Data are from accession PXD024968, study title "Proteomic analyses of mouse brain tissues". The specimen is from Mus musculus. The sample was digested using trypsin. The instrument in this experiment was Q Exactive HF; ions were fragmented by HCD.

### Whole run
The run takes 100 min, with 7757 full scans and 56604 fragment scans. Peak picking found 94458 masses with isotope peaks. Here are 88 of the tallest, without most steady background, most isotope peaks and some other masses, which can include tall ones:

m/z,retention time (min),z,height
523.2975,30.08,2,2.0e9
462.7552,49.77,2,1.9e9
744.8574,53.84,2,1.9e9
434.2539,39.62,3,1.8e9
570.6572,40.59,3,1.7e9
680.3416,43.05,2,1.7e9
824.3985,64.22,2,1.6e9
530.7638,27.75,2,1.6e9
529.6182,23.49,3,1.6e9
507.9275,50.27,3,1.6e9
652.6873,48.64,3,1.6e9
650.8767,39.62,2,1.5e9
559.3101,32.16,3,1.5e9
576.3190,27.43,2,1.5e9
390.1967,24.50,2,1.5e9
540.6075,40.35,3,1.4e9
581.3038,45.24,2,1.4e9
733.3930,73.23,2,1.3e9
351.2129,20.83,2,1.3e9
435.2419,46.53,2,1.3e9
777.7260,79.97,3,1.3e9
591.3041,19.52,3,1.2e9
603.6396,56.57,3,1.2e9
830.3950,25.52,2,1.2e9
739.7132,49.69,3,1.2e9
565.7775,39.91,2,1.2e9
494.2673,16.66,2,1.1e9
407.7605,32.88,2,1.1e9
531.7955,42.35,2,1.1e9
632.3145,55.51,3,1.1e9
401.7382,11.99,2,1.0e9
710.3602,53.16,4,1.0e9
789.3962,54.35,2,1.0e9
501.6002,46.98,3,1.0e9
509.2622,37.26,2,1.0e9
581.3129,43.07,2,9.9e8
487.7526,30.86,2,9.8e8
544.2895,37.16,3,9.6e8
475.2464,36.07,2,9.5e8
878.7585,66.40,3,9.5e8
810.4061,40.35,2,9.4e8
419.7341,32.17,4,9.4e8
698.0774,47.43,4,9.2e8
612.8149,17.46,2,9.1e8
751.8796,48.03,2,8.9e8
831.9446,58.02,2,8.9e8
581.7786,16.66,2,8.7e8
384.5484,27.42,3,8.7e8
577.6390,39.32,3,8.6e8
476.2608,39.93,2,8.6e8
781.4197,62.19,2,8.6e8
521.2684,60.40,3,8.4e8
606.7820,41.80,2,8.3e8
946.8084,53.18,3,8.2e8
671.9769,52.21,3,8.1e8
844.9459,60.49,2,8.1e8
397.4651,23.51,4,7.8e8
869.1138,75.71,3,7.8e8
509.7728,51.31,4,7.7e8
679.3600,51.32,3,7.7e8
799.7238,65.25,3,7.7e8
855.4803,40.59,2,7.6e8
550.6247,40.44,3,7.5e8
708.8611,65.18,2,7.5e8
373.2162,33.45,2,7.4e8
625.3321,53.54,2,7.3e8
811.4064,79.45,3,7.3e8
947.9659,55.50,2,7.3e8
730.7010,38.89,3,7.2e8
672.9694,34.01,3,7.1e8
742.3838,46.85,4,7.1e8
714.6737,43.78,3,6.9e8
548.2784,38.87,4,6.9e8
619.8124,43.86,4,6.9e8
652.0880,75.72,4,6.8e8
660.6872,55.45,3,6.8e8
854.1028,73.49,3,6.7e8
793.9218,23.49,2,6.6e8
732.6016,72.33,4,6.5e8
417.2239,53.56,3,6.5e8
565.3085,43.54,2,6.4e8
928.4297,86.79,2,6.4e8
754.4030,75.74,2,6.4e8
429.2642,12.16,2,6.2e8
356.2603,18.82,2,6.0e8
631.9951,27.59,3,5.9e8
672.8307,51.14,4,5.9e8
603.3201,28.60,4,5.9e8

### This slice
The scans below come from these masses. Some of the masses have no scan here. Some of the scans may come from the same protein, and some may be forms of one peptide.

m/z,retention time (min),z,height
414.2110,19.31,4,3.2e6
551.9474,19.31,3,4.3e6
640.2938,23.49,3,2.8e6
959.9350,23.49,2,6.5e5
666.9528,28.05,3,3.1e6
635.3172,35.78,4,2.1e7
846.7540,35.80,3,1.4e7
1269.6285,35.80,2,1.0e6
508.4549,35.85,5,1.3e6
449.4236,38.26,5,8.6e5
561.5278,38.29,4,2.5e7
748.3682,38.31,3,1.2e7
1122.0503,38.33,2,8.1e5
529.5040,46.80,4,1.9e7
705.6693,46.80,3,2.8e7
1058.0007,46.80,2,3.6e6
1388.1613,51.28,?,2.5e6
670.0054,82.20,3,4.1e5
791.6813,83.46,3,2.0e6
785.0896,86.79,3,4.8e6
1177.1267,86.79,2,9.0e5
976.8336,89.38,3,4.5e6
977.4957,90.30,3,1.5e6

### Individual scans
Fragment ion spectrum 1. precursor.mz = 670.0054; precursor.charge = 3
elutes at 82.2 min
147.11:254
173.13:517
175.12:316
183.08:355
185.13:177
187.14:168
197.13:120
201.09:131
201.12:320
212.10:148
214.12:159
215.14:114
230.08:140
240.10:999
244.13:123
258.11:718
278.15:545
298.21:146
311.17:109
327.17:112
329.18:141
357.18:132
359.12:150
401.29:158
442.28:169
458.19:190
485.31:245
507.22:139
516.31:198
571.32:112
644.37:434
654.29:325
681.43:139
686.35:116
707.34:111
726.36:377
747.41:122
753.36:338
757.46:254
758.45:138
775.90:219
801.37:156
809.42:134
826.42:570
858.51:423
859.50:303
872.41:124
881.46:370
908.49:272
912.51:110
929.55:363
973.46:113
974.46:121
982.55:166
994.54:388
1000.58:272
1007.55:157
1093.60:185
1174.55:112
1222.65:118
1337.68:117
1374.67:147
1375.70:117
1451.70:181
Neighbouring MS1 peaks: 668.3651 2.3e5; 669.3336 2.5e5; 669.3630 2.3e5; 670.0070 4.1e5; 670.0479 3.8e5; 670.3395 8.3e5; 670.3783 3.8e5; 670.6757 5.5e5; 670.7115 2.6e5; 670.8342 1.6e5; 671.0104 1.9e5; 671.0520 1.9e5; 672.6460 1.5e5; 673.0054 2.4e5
Ion assignments:
y1+ +K	147.11
y2+ +M	278.15
y4+ +ND	507.22
y5+ +F	654.29
y6+ +V	753.36
y7+ +K	881.46
y8+ +I	994.54
y9+ +V	1093.60
y10+ +E	1222.65
y11+ +D	1337.68
y12++ +N	726.36
y13++ +V	775.90
y14++ +T	826.42
b2+ +[Acetyl]-AS	201.09
b3+ +G	258.11
b4+ +V	357.18
b2-H2O+	183.08
b3-H2O+	240.10
a4+	329.18
int(VT-CO)	173.13
int(VT)	201.12
int(VN)	214.12
int(ND)	230.08
int(SGV)	244.13
int(NDE)	359.12
int(VNDE)	458.19
Suggested sequence: [Acetyl]-ASGVTVNDEVIKVFNDMK
Reliability: 99%
Protein: Cofilin-2 (Cfl2, P45591)

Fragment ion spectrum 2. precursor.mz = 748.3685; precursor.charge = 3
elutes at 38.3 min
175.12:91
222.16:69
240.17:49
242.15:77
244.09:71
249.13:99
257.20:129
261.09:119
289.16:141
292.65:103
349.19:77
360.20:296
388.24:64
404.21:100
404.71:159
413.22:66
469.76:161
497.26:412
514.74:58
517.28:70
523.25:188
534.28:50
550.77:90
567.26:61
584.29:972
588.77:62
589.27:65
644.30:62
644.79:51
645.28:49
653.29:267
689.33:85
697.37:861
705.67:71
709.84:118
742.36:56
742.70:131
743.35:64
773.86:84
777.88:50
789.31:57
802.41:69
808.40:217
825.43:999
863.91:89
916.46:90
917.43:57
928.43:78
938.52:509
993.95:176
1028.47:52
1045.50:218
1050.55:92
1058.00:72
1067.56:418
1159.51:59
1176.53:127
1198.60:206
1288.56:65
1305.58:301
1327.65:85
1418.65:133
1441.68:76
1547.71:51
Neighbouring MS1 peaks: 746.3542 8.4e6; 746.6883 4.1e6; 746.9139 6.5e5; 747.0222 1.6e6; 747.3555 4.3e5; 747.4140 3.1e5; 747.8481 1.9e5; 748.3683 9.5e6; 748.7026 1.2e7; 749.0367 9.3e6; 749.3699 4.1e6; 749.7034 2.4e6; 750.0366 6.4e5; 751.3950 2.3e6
Ion assignments:
y1+ +R	175.12
y2+ +N	289.16
y3+ +A	360.20
y4+ +H	497.26
y4++	249.13
y5+ +S	584.29
y5++	292.65
y6+ +L	697.37
y6++	349.19
y7+ +Q	825.43
y7++	413.22
y8+ +I	938.52
y8++	469.76
y9+ +E	1067.56
y9++	534.28
y10+ +M	1198.60
y12+ +NE	1441.68
y13++ +L	777.88
y15++ +GD	863.91
y16++ +E	928.43
y17++ +M	993.95
y18++ +K	1058.00
y18+++	705.67
b2+ +KK	257.20
b3+ +M	388.24
b4+ +E	517.28
b6+ +GD	689.33
b7+ +L	802.41
b9+ +NE	1045.50
b9++	523.25
b10+ +M	1176.53
b10++	588.77
b11+ +E	1305.58
b11++	653.29
b12+ +I	1418.65
b12++	709.84
b13++ +Q	773.86
y5-NH3+	567.26
y7-NH3+	808.40
y7-H2O++	404.21
y7-NH3++	404.71
b2-NH3+	240.17
b9-NH3+	1028.47
b9-NH3++	514.74
b10-NH3+	1159.51
b11-NH3+	1288.56
parent-H2O+++	742.36
parent-NH3+++	742.70
int(IQ)	242.15
int(NE)	244.09
int(ME)	261.09
b10++ 13C	589.27
Suggested sequence: KKMEGDLNEMEIQLSHANR
Reliability: 99%
Protein: Myosin-7 (Myh7, Q91Z83)

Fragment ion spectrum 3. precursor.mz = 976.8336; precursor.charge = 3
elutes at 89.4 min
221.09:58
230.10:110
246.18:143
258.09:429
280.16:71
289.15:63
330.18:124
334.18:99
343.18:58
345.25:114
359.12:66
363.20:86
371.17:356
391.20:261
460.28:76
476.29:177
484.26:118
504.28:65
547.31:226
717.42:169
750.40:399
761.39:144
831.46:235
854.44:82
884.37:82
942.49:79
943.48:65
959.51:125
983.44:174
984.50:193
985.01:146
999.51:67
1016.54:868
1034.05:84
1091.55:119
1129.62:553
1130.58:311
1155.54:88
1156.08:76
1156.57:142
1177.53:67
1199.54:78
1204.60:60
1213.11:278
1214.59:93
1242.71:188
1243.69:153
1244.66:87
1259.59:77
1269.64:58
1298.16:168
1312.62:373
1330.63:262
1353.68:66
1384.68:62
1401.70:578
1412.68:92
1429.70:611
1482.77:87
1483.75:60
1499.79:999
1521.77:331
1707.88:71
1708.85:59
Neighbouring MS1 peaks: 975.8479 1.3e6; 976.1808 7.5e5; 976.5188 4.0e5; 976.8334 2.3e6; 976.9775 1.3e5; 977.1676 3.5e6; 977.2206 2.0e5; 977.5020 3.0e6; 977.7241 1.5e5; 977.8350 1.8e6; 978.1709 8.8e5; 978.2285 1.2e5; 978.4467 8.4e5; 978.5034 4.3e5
Ion assignments: none
Suggested sequence: none found

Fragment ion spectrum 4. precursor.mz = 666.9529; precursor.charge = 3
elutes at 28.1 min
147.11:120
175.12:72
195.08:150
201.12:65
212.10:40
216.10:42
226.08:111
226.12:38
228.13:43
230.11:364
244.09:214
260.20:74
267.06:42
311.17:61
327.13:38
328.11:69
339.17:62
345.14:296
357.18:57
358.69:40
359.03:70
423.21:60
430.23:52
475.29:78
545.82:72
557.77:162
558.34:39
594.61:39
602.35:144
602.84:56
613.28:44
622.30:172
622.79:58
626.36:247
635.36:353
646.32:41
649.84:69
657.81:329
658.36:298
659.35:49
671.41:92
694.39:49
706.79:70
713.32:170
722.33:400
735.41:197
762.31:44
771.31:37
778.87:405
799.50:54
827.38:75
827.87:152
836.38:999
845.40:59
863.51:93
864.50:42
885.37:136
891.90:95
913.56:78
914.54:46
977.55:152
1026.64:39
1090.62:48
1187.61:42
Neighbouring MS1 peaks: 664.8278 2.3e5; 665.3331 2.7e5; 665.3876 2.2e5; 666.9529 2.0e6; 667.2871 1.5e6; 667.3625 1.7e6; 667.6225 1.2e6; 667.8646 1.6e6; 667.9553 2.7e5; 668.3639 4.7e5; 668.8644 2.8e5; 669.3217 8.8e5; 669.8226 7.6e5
Ion assignments:
y1+ +R	175.12
y5++	358.69
y6++ +E	423.21
y11++	706.79
y12++ +E	771.31
y13++ +I	827.87
y14++ +D	885.37
b2+ +TQ	230.11
b3+ +D	345.14
y9-H3PO4++	557.77
y11-H3PO4++	657.81
y12-H3PO4++	722.33
y12-H2O++	762.31
y13-H3PO4++	778.87
y14-H3PO4++	836.38
b2-H2O+	212.10
b3-H2O+	327.13
b3-NH3+	328.11
int(QD-CO)	216.10
int(QD)	244.09
int(QDI)	357.18
Suggested sequence: TQDIEAEAS[Phospho]EERQQER
Reliability: 95%
Protein: Isoform 2 of Sarcalumenin (Srl, Q7TQ48-1)

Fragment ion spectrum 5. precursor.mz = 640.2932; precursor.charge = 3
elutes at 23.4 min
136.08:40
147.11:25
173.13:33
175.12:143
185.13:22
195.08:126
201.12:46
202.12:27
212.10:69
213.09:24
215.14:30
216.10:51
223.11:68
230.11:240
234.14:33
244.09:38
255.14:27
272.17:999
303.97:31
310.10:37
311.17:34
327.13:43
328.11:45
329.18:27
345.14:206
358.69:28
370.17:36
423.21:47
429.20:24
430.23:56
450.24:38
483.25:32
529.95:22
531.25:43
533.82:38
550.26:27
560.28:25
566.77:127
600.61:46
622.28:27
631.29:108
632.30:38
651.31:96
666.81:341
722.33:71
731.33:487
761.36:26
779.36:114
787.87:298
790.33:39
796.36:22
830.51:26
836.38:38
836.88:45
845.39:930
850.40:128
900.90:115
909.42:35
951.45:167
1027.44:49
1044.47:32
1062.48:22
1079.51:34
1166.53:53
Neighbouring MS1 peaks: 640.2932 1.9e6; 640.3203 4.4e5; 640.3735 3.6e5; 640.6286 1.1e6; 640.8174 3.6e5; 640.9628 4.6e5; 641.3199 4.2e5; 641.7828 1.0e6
Relative to scan 4, the neutral mass is about 79.98 Da lighter. Recurring here: that scan's b2+, b3+, y1+, y5++ and y6++. Shifted by that mass, divided by the ion's charge: scan 4's y11++ to 666.81, y12++ to 731.33, y13++ to 787.87, y14++ to 845.39.
Ion assignments:
y1+ +R	175.12
y4+ +QQE	560.28
y5++ +R	358.69
y6++ +E	423.21
y8++ +SE	531.25
y9++ +A	566.77
y10++ +E	631.29
y11++ +A	666.81
y12++ +E	731.33
y13++ +I	787.87
y14++ +D	845.39
b2+ +TQ	230.11
b3+ +D	345.14
y8-NH3+	1044.47
y10-H2O++	622.28
y12-H2O++	722.33
y13-NH3++	779.36
y14-H2O++	836.38
y14-NH3++	836.88
y15-NH3++	900.90
b2-H2O+	212.10
b2-NH3+	213.09
b3-H2O+	327.13
b3-NH3+	328.11
a2+	202.12
int(QD-CO)	216.10
int(QD)	244.09
Suggested sequence: TQDIEAEASEERQQER
Reliability: 99%
Protein: Isoform 2 of Sarcalumenin (Srl, Q7TQ48-1)

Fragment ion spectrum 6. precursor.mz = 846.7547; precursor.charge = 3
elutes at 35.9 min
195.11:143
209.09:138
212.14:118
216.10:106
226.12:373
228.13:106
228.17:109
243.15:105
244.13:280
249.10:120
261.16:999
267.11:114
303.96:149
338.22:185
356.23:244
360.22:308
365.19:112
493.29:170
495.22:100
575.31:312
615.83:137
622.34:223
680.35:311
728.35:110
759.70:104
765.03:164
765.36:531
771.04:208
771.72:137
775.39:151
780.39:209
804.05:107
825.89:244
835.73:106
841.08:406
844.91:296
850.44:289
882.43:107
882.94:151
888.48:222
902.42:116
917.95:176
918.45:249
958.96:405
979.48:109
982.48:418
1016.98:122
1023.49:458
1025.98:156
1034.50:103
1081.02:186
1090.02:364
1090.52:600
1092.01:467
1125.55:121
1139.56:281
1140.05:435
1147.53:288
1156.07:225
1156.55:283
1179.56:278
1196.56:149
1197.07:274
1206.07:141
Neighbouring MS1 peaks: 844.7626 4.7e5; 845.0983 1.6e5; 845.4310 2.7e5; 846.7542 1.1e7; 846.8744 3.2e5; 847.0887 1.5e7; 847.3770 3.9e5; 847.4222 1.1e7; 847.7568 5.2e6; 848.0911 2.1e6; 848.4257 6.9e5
Ion assignments:
y2+ +NK	261.16
y3+ +V	360.22
y5+ +SQ	575.31
y7+ +AE	775.39
y8+ +I	888.48
y11++ +RAD	615.83
y12++ +E	680.35
y14++ +AE	780.39
y15++ +E	844.91
y16++ +D	902.42
y17++ +L	958.96
y18++ +E	1023.49
y19++ +H	1092.01
y19+++	728.35
y21+++ +VQ	804.05
b2+ +KV	228.17
b3+ +Q	356.23
b4+ +H	493.29
b5+ +E	622.34
b7+ +LD	850.44
b8+ +E	979.48
b10+ +AE	1179.56
b14++	825.89
b15++ +I	882.43
b16++ +A	917.95
b17++ +E	982.48
b18++ +S	1025.98
b19++ +Q	1090.02
b20++ +V	1139.56
b21++ +N	1196.56
y2-H2O+	243.15
y2-NH3+	244.13
y20-NH3++	1147.53
y21-NH3++	1197.07
b3-H2O+	338.22
b18-H2O++	1016.98
b19-H2O++	1081.02
parent-NH3+++	841.08
int(SQ)	216.10
int(VQ)	228.13
int(HE-H2O)	249.10
int(HE)	267.11
int(VQH)	365.19
int(HELD)	495.22
b15++ 13C	882.94
b16++ 13C	918.45
b19++ 13C	1090.52
b20++ 13C	1140.05
Suggested sequence: KVQHELDEAEERADIAESQVNK
Reliability: 99%
Protein: Myosin-7 (Myh7, Q91Z83) (or a close relative)

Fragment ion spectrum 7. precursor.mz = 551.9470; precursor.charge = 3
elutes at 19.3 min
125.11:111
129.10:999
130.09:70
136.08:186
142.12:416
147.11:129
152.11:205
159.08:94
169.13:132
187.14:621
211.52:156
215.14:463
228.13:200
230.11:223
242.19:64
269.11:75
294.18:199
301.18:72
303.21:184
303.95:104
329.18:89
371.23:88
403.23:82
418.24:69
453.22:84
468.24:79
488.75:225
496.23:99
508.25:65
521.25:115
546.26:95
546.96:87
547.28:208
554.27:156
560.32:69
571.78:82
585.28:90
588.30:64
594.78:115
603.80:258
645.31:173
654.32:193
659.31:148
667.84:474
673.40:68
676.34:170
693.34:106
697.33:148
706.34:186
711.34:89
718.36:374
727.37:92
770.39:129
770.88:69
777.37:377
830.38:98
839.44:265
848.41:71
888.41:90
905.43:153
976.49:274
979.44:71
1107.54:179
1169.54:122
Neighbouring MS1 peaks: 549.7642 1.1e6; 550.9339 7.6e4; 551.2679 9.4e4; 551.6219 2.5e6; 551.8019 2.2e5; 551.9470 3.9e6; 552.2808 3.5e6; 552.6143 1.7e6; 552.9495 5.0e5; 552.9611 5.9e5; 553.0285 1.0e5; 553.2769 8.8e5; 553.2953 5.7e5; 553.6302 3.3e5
Ion assignments:
y1+ +K	147.11
y2+ +R	303.21
y2++	152.11
y3+ +D	418.24
y4+ +E	547.28
y6+ +TE	777.37
y7+ +Q	905.43
y7++	453.22
y9+ +TY	1169.54
y9++	585.28
y11++ +EL	706.34
y12++ +K	770.39
b2+ +IK	242.19
b3+ +E	371.23
y1-H2O+	129.10
y1-NH3+	130.09
y7-NH3+	888.41
y11-H2O++	697.33
imm(Y)	136.08
Suggested sequence: IKELTYQTEEDRK picked at isotope +1
Reliability: 90%
Protein: Myosin-7 (Myh7, Q91Z83)

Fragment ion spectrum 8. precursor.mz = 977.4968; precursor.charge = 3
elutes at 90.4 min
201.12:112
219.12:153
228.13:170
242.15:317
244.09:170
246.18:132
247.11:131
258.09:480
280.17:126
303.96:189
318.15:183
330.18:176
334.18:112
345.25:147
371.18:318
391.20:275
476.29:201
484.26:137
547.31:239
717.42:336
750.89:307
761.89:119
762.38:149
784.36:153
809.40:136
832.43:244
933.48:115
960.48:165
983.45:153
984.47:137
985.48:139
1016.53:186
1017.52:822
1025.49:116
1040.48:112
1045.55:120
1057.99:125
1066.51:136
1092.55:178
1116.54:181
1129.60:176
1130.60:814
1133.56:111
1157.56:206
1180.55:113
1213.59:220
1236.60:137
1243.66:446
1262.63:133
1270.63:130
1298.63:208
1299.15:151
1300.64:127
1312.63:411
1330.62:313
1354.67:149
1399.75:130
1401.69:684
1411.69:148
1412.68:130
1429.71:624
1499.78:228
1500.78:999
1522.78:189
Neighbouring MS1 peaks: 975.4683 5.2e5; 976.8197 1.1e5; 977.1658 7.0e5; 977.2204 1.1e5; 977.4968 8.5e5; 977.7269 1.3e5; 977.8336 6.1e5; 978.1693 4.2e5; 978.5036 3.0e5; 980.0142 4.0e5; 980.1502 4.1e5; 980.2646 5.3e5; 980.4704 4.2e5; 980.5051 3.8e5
Ion assignments:
y2+ +VK	246.18
y3+ +V	345.25
y5+ +SD	547.31
y7+ +GI	717.42
y10+ +GQN	1016.53
y14+	1499.78
y20++	1092.55
y23++ +INE	1270.63
y24++ +G	1299.15
b3+ +GLY	334.18
b4+ +G	391.20
Suggested sequence: GLYGINEDVFLSVPC[Carbamidomethyl]ILGQNGISDVVK with an aluminium ion in place of three protons (+23.958 Da) (unlocalised)
Reliability: 40%
Lower-ranked matches: another sequence or form - 60%
Protein: L-lactate dehydrogenase A chain (Ldha, P06151), if the peptide is right

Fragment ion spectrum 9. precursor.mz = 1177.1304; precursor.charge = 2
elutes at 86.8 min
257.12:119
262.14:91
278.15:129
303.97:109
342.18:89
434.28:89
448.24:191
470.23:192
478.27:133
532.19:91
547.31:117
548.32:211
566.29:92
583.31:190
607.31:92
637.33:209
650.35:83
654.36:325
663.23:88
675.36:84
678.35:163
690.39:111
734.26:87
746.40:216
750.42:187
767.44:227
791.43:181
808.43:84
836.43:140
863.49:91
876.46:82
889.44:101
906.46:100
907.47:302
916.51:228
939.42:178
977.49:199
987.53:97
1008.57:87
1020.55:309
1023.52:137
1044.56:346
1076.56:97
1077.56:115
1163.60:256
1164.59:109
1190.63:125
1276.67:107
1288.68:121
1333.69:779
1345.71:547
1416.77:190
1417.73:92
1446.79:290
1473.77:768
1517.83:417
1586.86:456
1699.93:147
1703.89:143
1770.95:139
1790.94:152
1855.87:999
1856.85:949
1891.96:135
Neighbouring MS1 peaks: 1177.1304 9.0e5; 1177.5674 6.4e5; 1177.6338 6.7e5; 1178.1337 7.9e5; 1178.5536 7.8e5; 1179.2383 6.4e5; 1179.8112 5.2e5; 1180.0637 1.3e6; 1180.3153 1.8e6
Ion assignments:
y2+ +MK	278.15
y4+ +SI	478.27
y5+ +E	607.31
y6+ +A	678.35
y7+ +L	791.43
y8+ +D	906.46
y9+ +A	977.49
y10+ +V	1076.56
y11+ +S	1163.60
y12+ +L	1276.67
y13+ +G	1333.69
y14+ +I	1446.79
y15+ +A	1517.83
y16+ +W	1703.89
y17+ +S	1790.94
y18+ +T	1891.96
b6+	650.35
b7+ +W	836.43
b8+ +A	907.47
b9+ +I	1020.55
b10+ +G	1077.56
b11+ +L	1190.63
y8-NH3+	889.44
y15-H2O++	750.42
Suggested sequence: LKGYTSWAIGLSVADLAESIMK
Reliability: 99%
Protein: L-lactate dehydrogenase A chain (Ldha, P06151)

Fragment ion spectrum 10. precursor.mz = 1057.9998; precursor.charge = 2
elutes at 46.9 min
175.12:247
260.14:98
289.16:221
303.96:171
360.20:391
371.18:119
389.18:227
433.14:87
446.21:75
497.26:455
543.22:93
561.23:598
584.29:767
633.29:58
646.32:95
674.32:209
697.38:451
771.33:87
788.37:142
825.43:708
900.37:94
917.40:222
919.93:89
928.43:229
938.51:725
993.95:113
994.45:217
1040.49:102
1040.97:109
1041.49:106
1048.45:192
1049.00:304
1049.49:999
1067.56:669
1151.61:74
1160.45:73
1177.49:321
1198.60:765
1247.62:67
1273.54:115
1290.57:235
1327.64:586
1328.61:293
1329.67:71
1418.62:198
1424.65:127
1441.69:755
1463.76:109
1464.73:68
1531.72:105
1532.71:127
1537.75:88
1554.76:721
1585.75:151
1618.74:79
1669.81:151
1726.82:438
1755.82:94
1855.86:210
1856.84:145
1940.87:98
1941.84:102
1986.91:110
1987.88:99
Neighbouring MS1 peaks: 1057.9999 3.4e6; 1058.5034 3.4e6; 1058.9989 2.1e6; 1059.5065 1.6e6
Against scan 2, the neutral mass is about 128.10 Da lighter. Shared peaks include that scan's y6+, y7+, y8+, y9+, y10+, y12+, y16++ and y17++. Shifted by that mass: scan 2's b3+ to 260.14 (b2+ here), b4+ to 389.18 (b3+ here), b6+ to 561.23 (b5+ here), b9+ to 917.40 (b8+ here), b10+ to 1048.45 (b9+ here).
Ion assignments:
y1+ +R	175.12
y2+ +N	289.16
y3+ +A	360.20
y4+ +H	497.26
y5+ +S	584.29
y6+ +L	697.38
y7+ +Q	825.43
y8+ +I	938.51
y9+ +E	1067.56
y10+ +M	1198.60
y11+ +E	1327.64
y12+ +N	1441.69
y13+ +L	1554.76
y14+ +D	1669.81
y15+ +G	1726.82
y16+ +E	1855.86
y16++	928.43
y17+ +M	1986.91
y17++	993.95
b2+ +KM	260.14
b3+ +E	389.18
b4+ +G	446.21
b5+ +D	561.23
b6+ +L	674.32
b7+ +N	788.37
b8+ +E	917.40
b9+ +M	1048.45
b10+ +E	1177.49
b11+ +I	1290.57
b12+ +Q	1418.62
b13+ +L	1531.72
b14+ +S	1618.74
b15+ +H	1755.82
b17+ +AN	1940.87
y12-NH3+	1424.65
y13-NH3+	1537.75
y16-NH3++	919.93
b3-H2O+	371.18
b5-H2O+	543.22
b7-NH3+	771.33
b8-NH3+	900.37
b10-NH3+	1160.45
b11-NH3+	1273.54
a6+	646.32
parent-H2O++	1049.00
parent-NH3++	1049.49
int(MEGD)	433.14
y17++ 13C	994.45
Suggested sequence: KMEGDLNEMEIQLSHANR
Reliability: 99%
Protein: Myosin-7 (Myh7, Q91Z83)

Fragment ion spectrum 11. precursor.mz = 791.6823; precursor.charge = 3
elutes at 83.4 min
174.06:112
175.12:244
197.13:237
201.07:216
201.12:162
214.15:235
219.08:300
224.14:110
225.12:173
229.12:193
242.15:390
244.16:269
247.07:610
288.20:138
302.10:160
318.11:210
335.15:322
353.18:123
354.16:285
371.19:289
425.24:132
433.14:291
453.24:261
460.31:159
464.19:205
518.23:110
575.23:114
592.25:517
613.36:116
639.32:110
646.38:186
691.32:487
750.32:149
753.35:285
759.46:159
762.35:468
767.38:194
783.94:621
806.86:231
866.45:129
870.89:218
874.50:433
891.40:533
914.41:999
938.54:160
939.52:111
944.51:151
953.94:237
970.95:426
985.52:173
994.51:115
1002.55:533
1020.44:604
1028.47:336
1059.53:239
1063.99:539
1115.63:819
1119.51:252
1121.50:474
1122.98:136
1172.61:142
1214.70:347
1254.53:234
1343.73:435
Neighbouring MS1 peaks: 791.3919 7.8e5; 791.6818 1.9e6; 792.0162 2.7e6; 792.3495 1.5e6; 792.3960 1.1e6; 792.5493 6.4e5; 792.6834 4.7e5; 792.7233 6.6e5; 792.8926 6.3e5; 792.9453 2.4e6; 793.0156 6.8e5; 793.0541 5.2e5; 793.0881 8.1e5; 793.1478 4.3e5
Ion assignments:
y1+ +R	175.12
y2+ +C[Carbamidomethyl]	335.15
y3+ +E	464.19
y4+ +Q	592.25
y5+ +V	691.32
y6+ +A	762.35
y7+ +E	891.40
y8+ +E	1020.44
y9+ +V	1119.51
y12++ +QTE[Cation:Na]	750.32
y13++ +L	806.86
y14++ +Q	870.89
y15++ +S	914.41
y16++ +L	970.95
y17++ +D	1028.47
y18++ +A	1063.99
y19++ +D	1121.50
b2+ +MD	247.07
b3+ +A	318.11
b4+ +D	433.14
b11+	1254.53
y4-NH3+	575.23
a2+	219.08
int(LS)	201.12
int(QL-CO)	214.15
int(DL)	229.12
int(QL)	242.15
int(DAD)	302.10
Suggested sequence: MDADLSQLQTEVEEAVQEC[Carbamidomethyl]R plus a sodium ion in place of a proton (+21.982 Da), site not determined
Reliability: 90%
Protein: Myosin-7 (Myh7, Q91Z83)

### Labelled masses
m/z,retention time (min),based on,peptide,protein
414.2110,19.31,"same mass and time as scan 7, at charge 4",IKELTYQTEEDRK picked at isotope +1,Myh7
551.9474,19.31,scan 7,IKELTYQTEEDRK picked at isotope +1,Myh7
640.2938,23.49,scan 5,TQDIEAEASEERQQER,Srl
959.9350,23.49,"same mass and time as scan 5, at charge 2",TQDIEAEASEERQQER,Srl
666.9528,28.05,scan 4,TQDIEAEAS[Phospho]EERQQER,Srl
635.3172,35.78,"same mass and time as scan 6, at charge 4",KVQHELDEAEERADIAESQVNK,Myh7 (or a close relative)
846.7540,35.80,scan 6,KVQHELDEAEERADIAESQVNK,Myh7 (or a close relative)
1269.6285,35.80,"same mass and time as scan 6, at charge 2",KVQHELDEAEERADIAESQVNK,Myh7 (or a close relative)
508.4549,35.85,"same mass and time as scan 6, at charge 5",KVQHELDEAEERADIAESQVNK,Myh7 (or a close relative)
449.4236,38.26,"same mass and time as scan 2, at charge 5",KKMEGDLNEMEIQLSHANR,Myh7
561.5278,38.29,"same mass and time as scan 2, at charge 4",KKMEGDLNEMEIQLSHANR,Myh7
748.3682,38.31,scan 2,KKMEGDLNEMEIQLSHANR,Myh7
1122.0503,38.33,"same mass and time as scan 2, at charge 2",KKMEGDLNEMEIQLSHANR,Myh7
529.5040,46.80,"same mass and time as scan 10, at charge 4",KMEGDLNEMEIQLSHANR,Myh7
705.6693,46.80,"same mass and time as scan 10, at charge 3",KMEGDLNEMEIQLSHANR,Myh7
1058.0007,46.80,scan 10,KMEGDLNEMEIQLSHANR,Myh7
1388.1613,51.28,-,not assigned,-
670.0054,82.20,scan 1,[Acetyl]-ASGVTVNDEVIKVFNDMK,Cfl2
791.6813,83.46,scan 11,MDADLSQLQTEVEEAVQEC[Carbamidomethyl]R with a sodium ion in place of a proton (+21.982 Da) (unlocalised),Myh7
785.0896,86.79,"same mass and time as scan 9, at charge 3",LKGYTSWAIGLSVADLAESIMK,Ldha
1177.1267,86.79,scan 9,LKGYTSWAIGLSVADLAESIMK,Ldha
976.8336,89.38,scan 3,not assigned,-
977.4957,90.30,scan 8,GLYGINEDVFLSVPC[Carbamidomethyl]ILGQNGISDVVK + an aluminium ion in place of three protons (+23.958 Da) (site open) (only a guess),"Ldha, if the peptide is right"

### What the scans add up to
- Scans 2, 6, 7, 10 and 11: 5 peptides of Myosin-7 (Myh7, Q91Z83). These scans cover residues 1616-1634, 1730-1749, 1847-1859 and 1898-1919 of its 1935 residues. 1 of the peptides could also come from a close relative.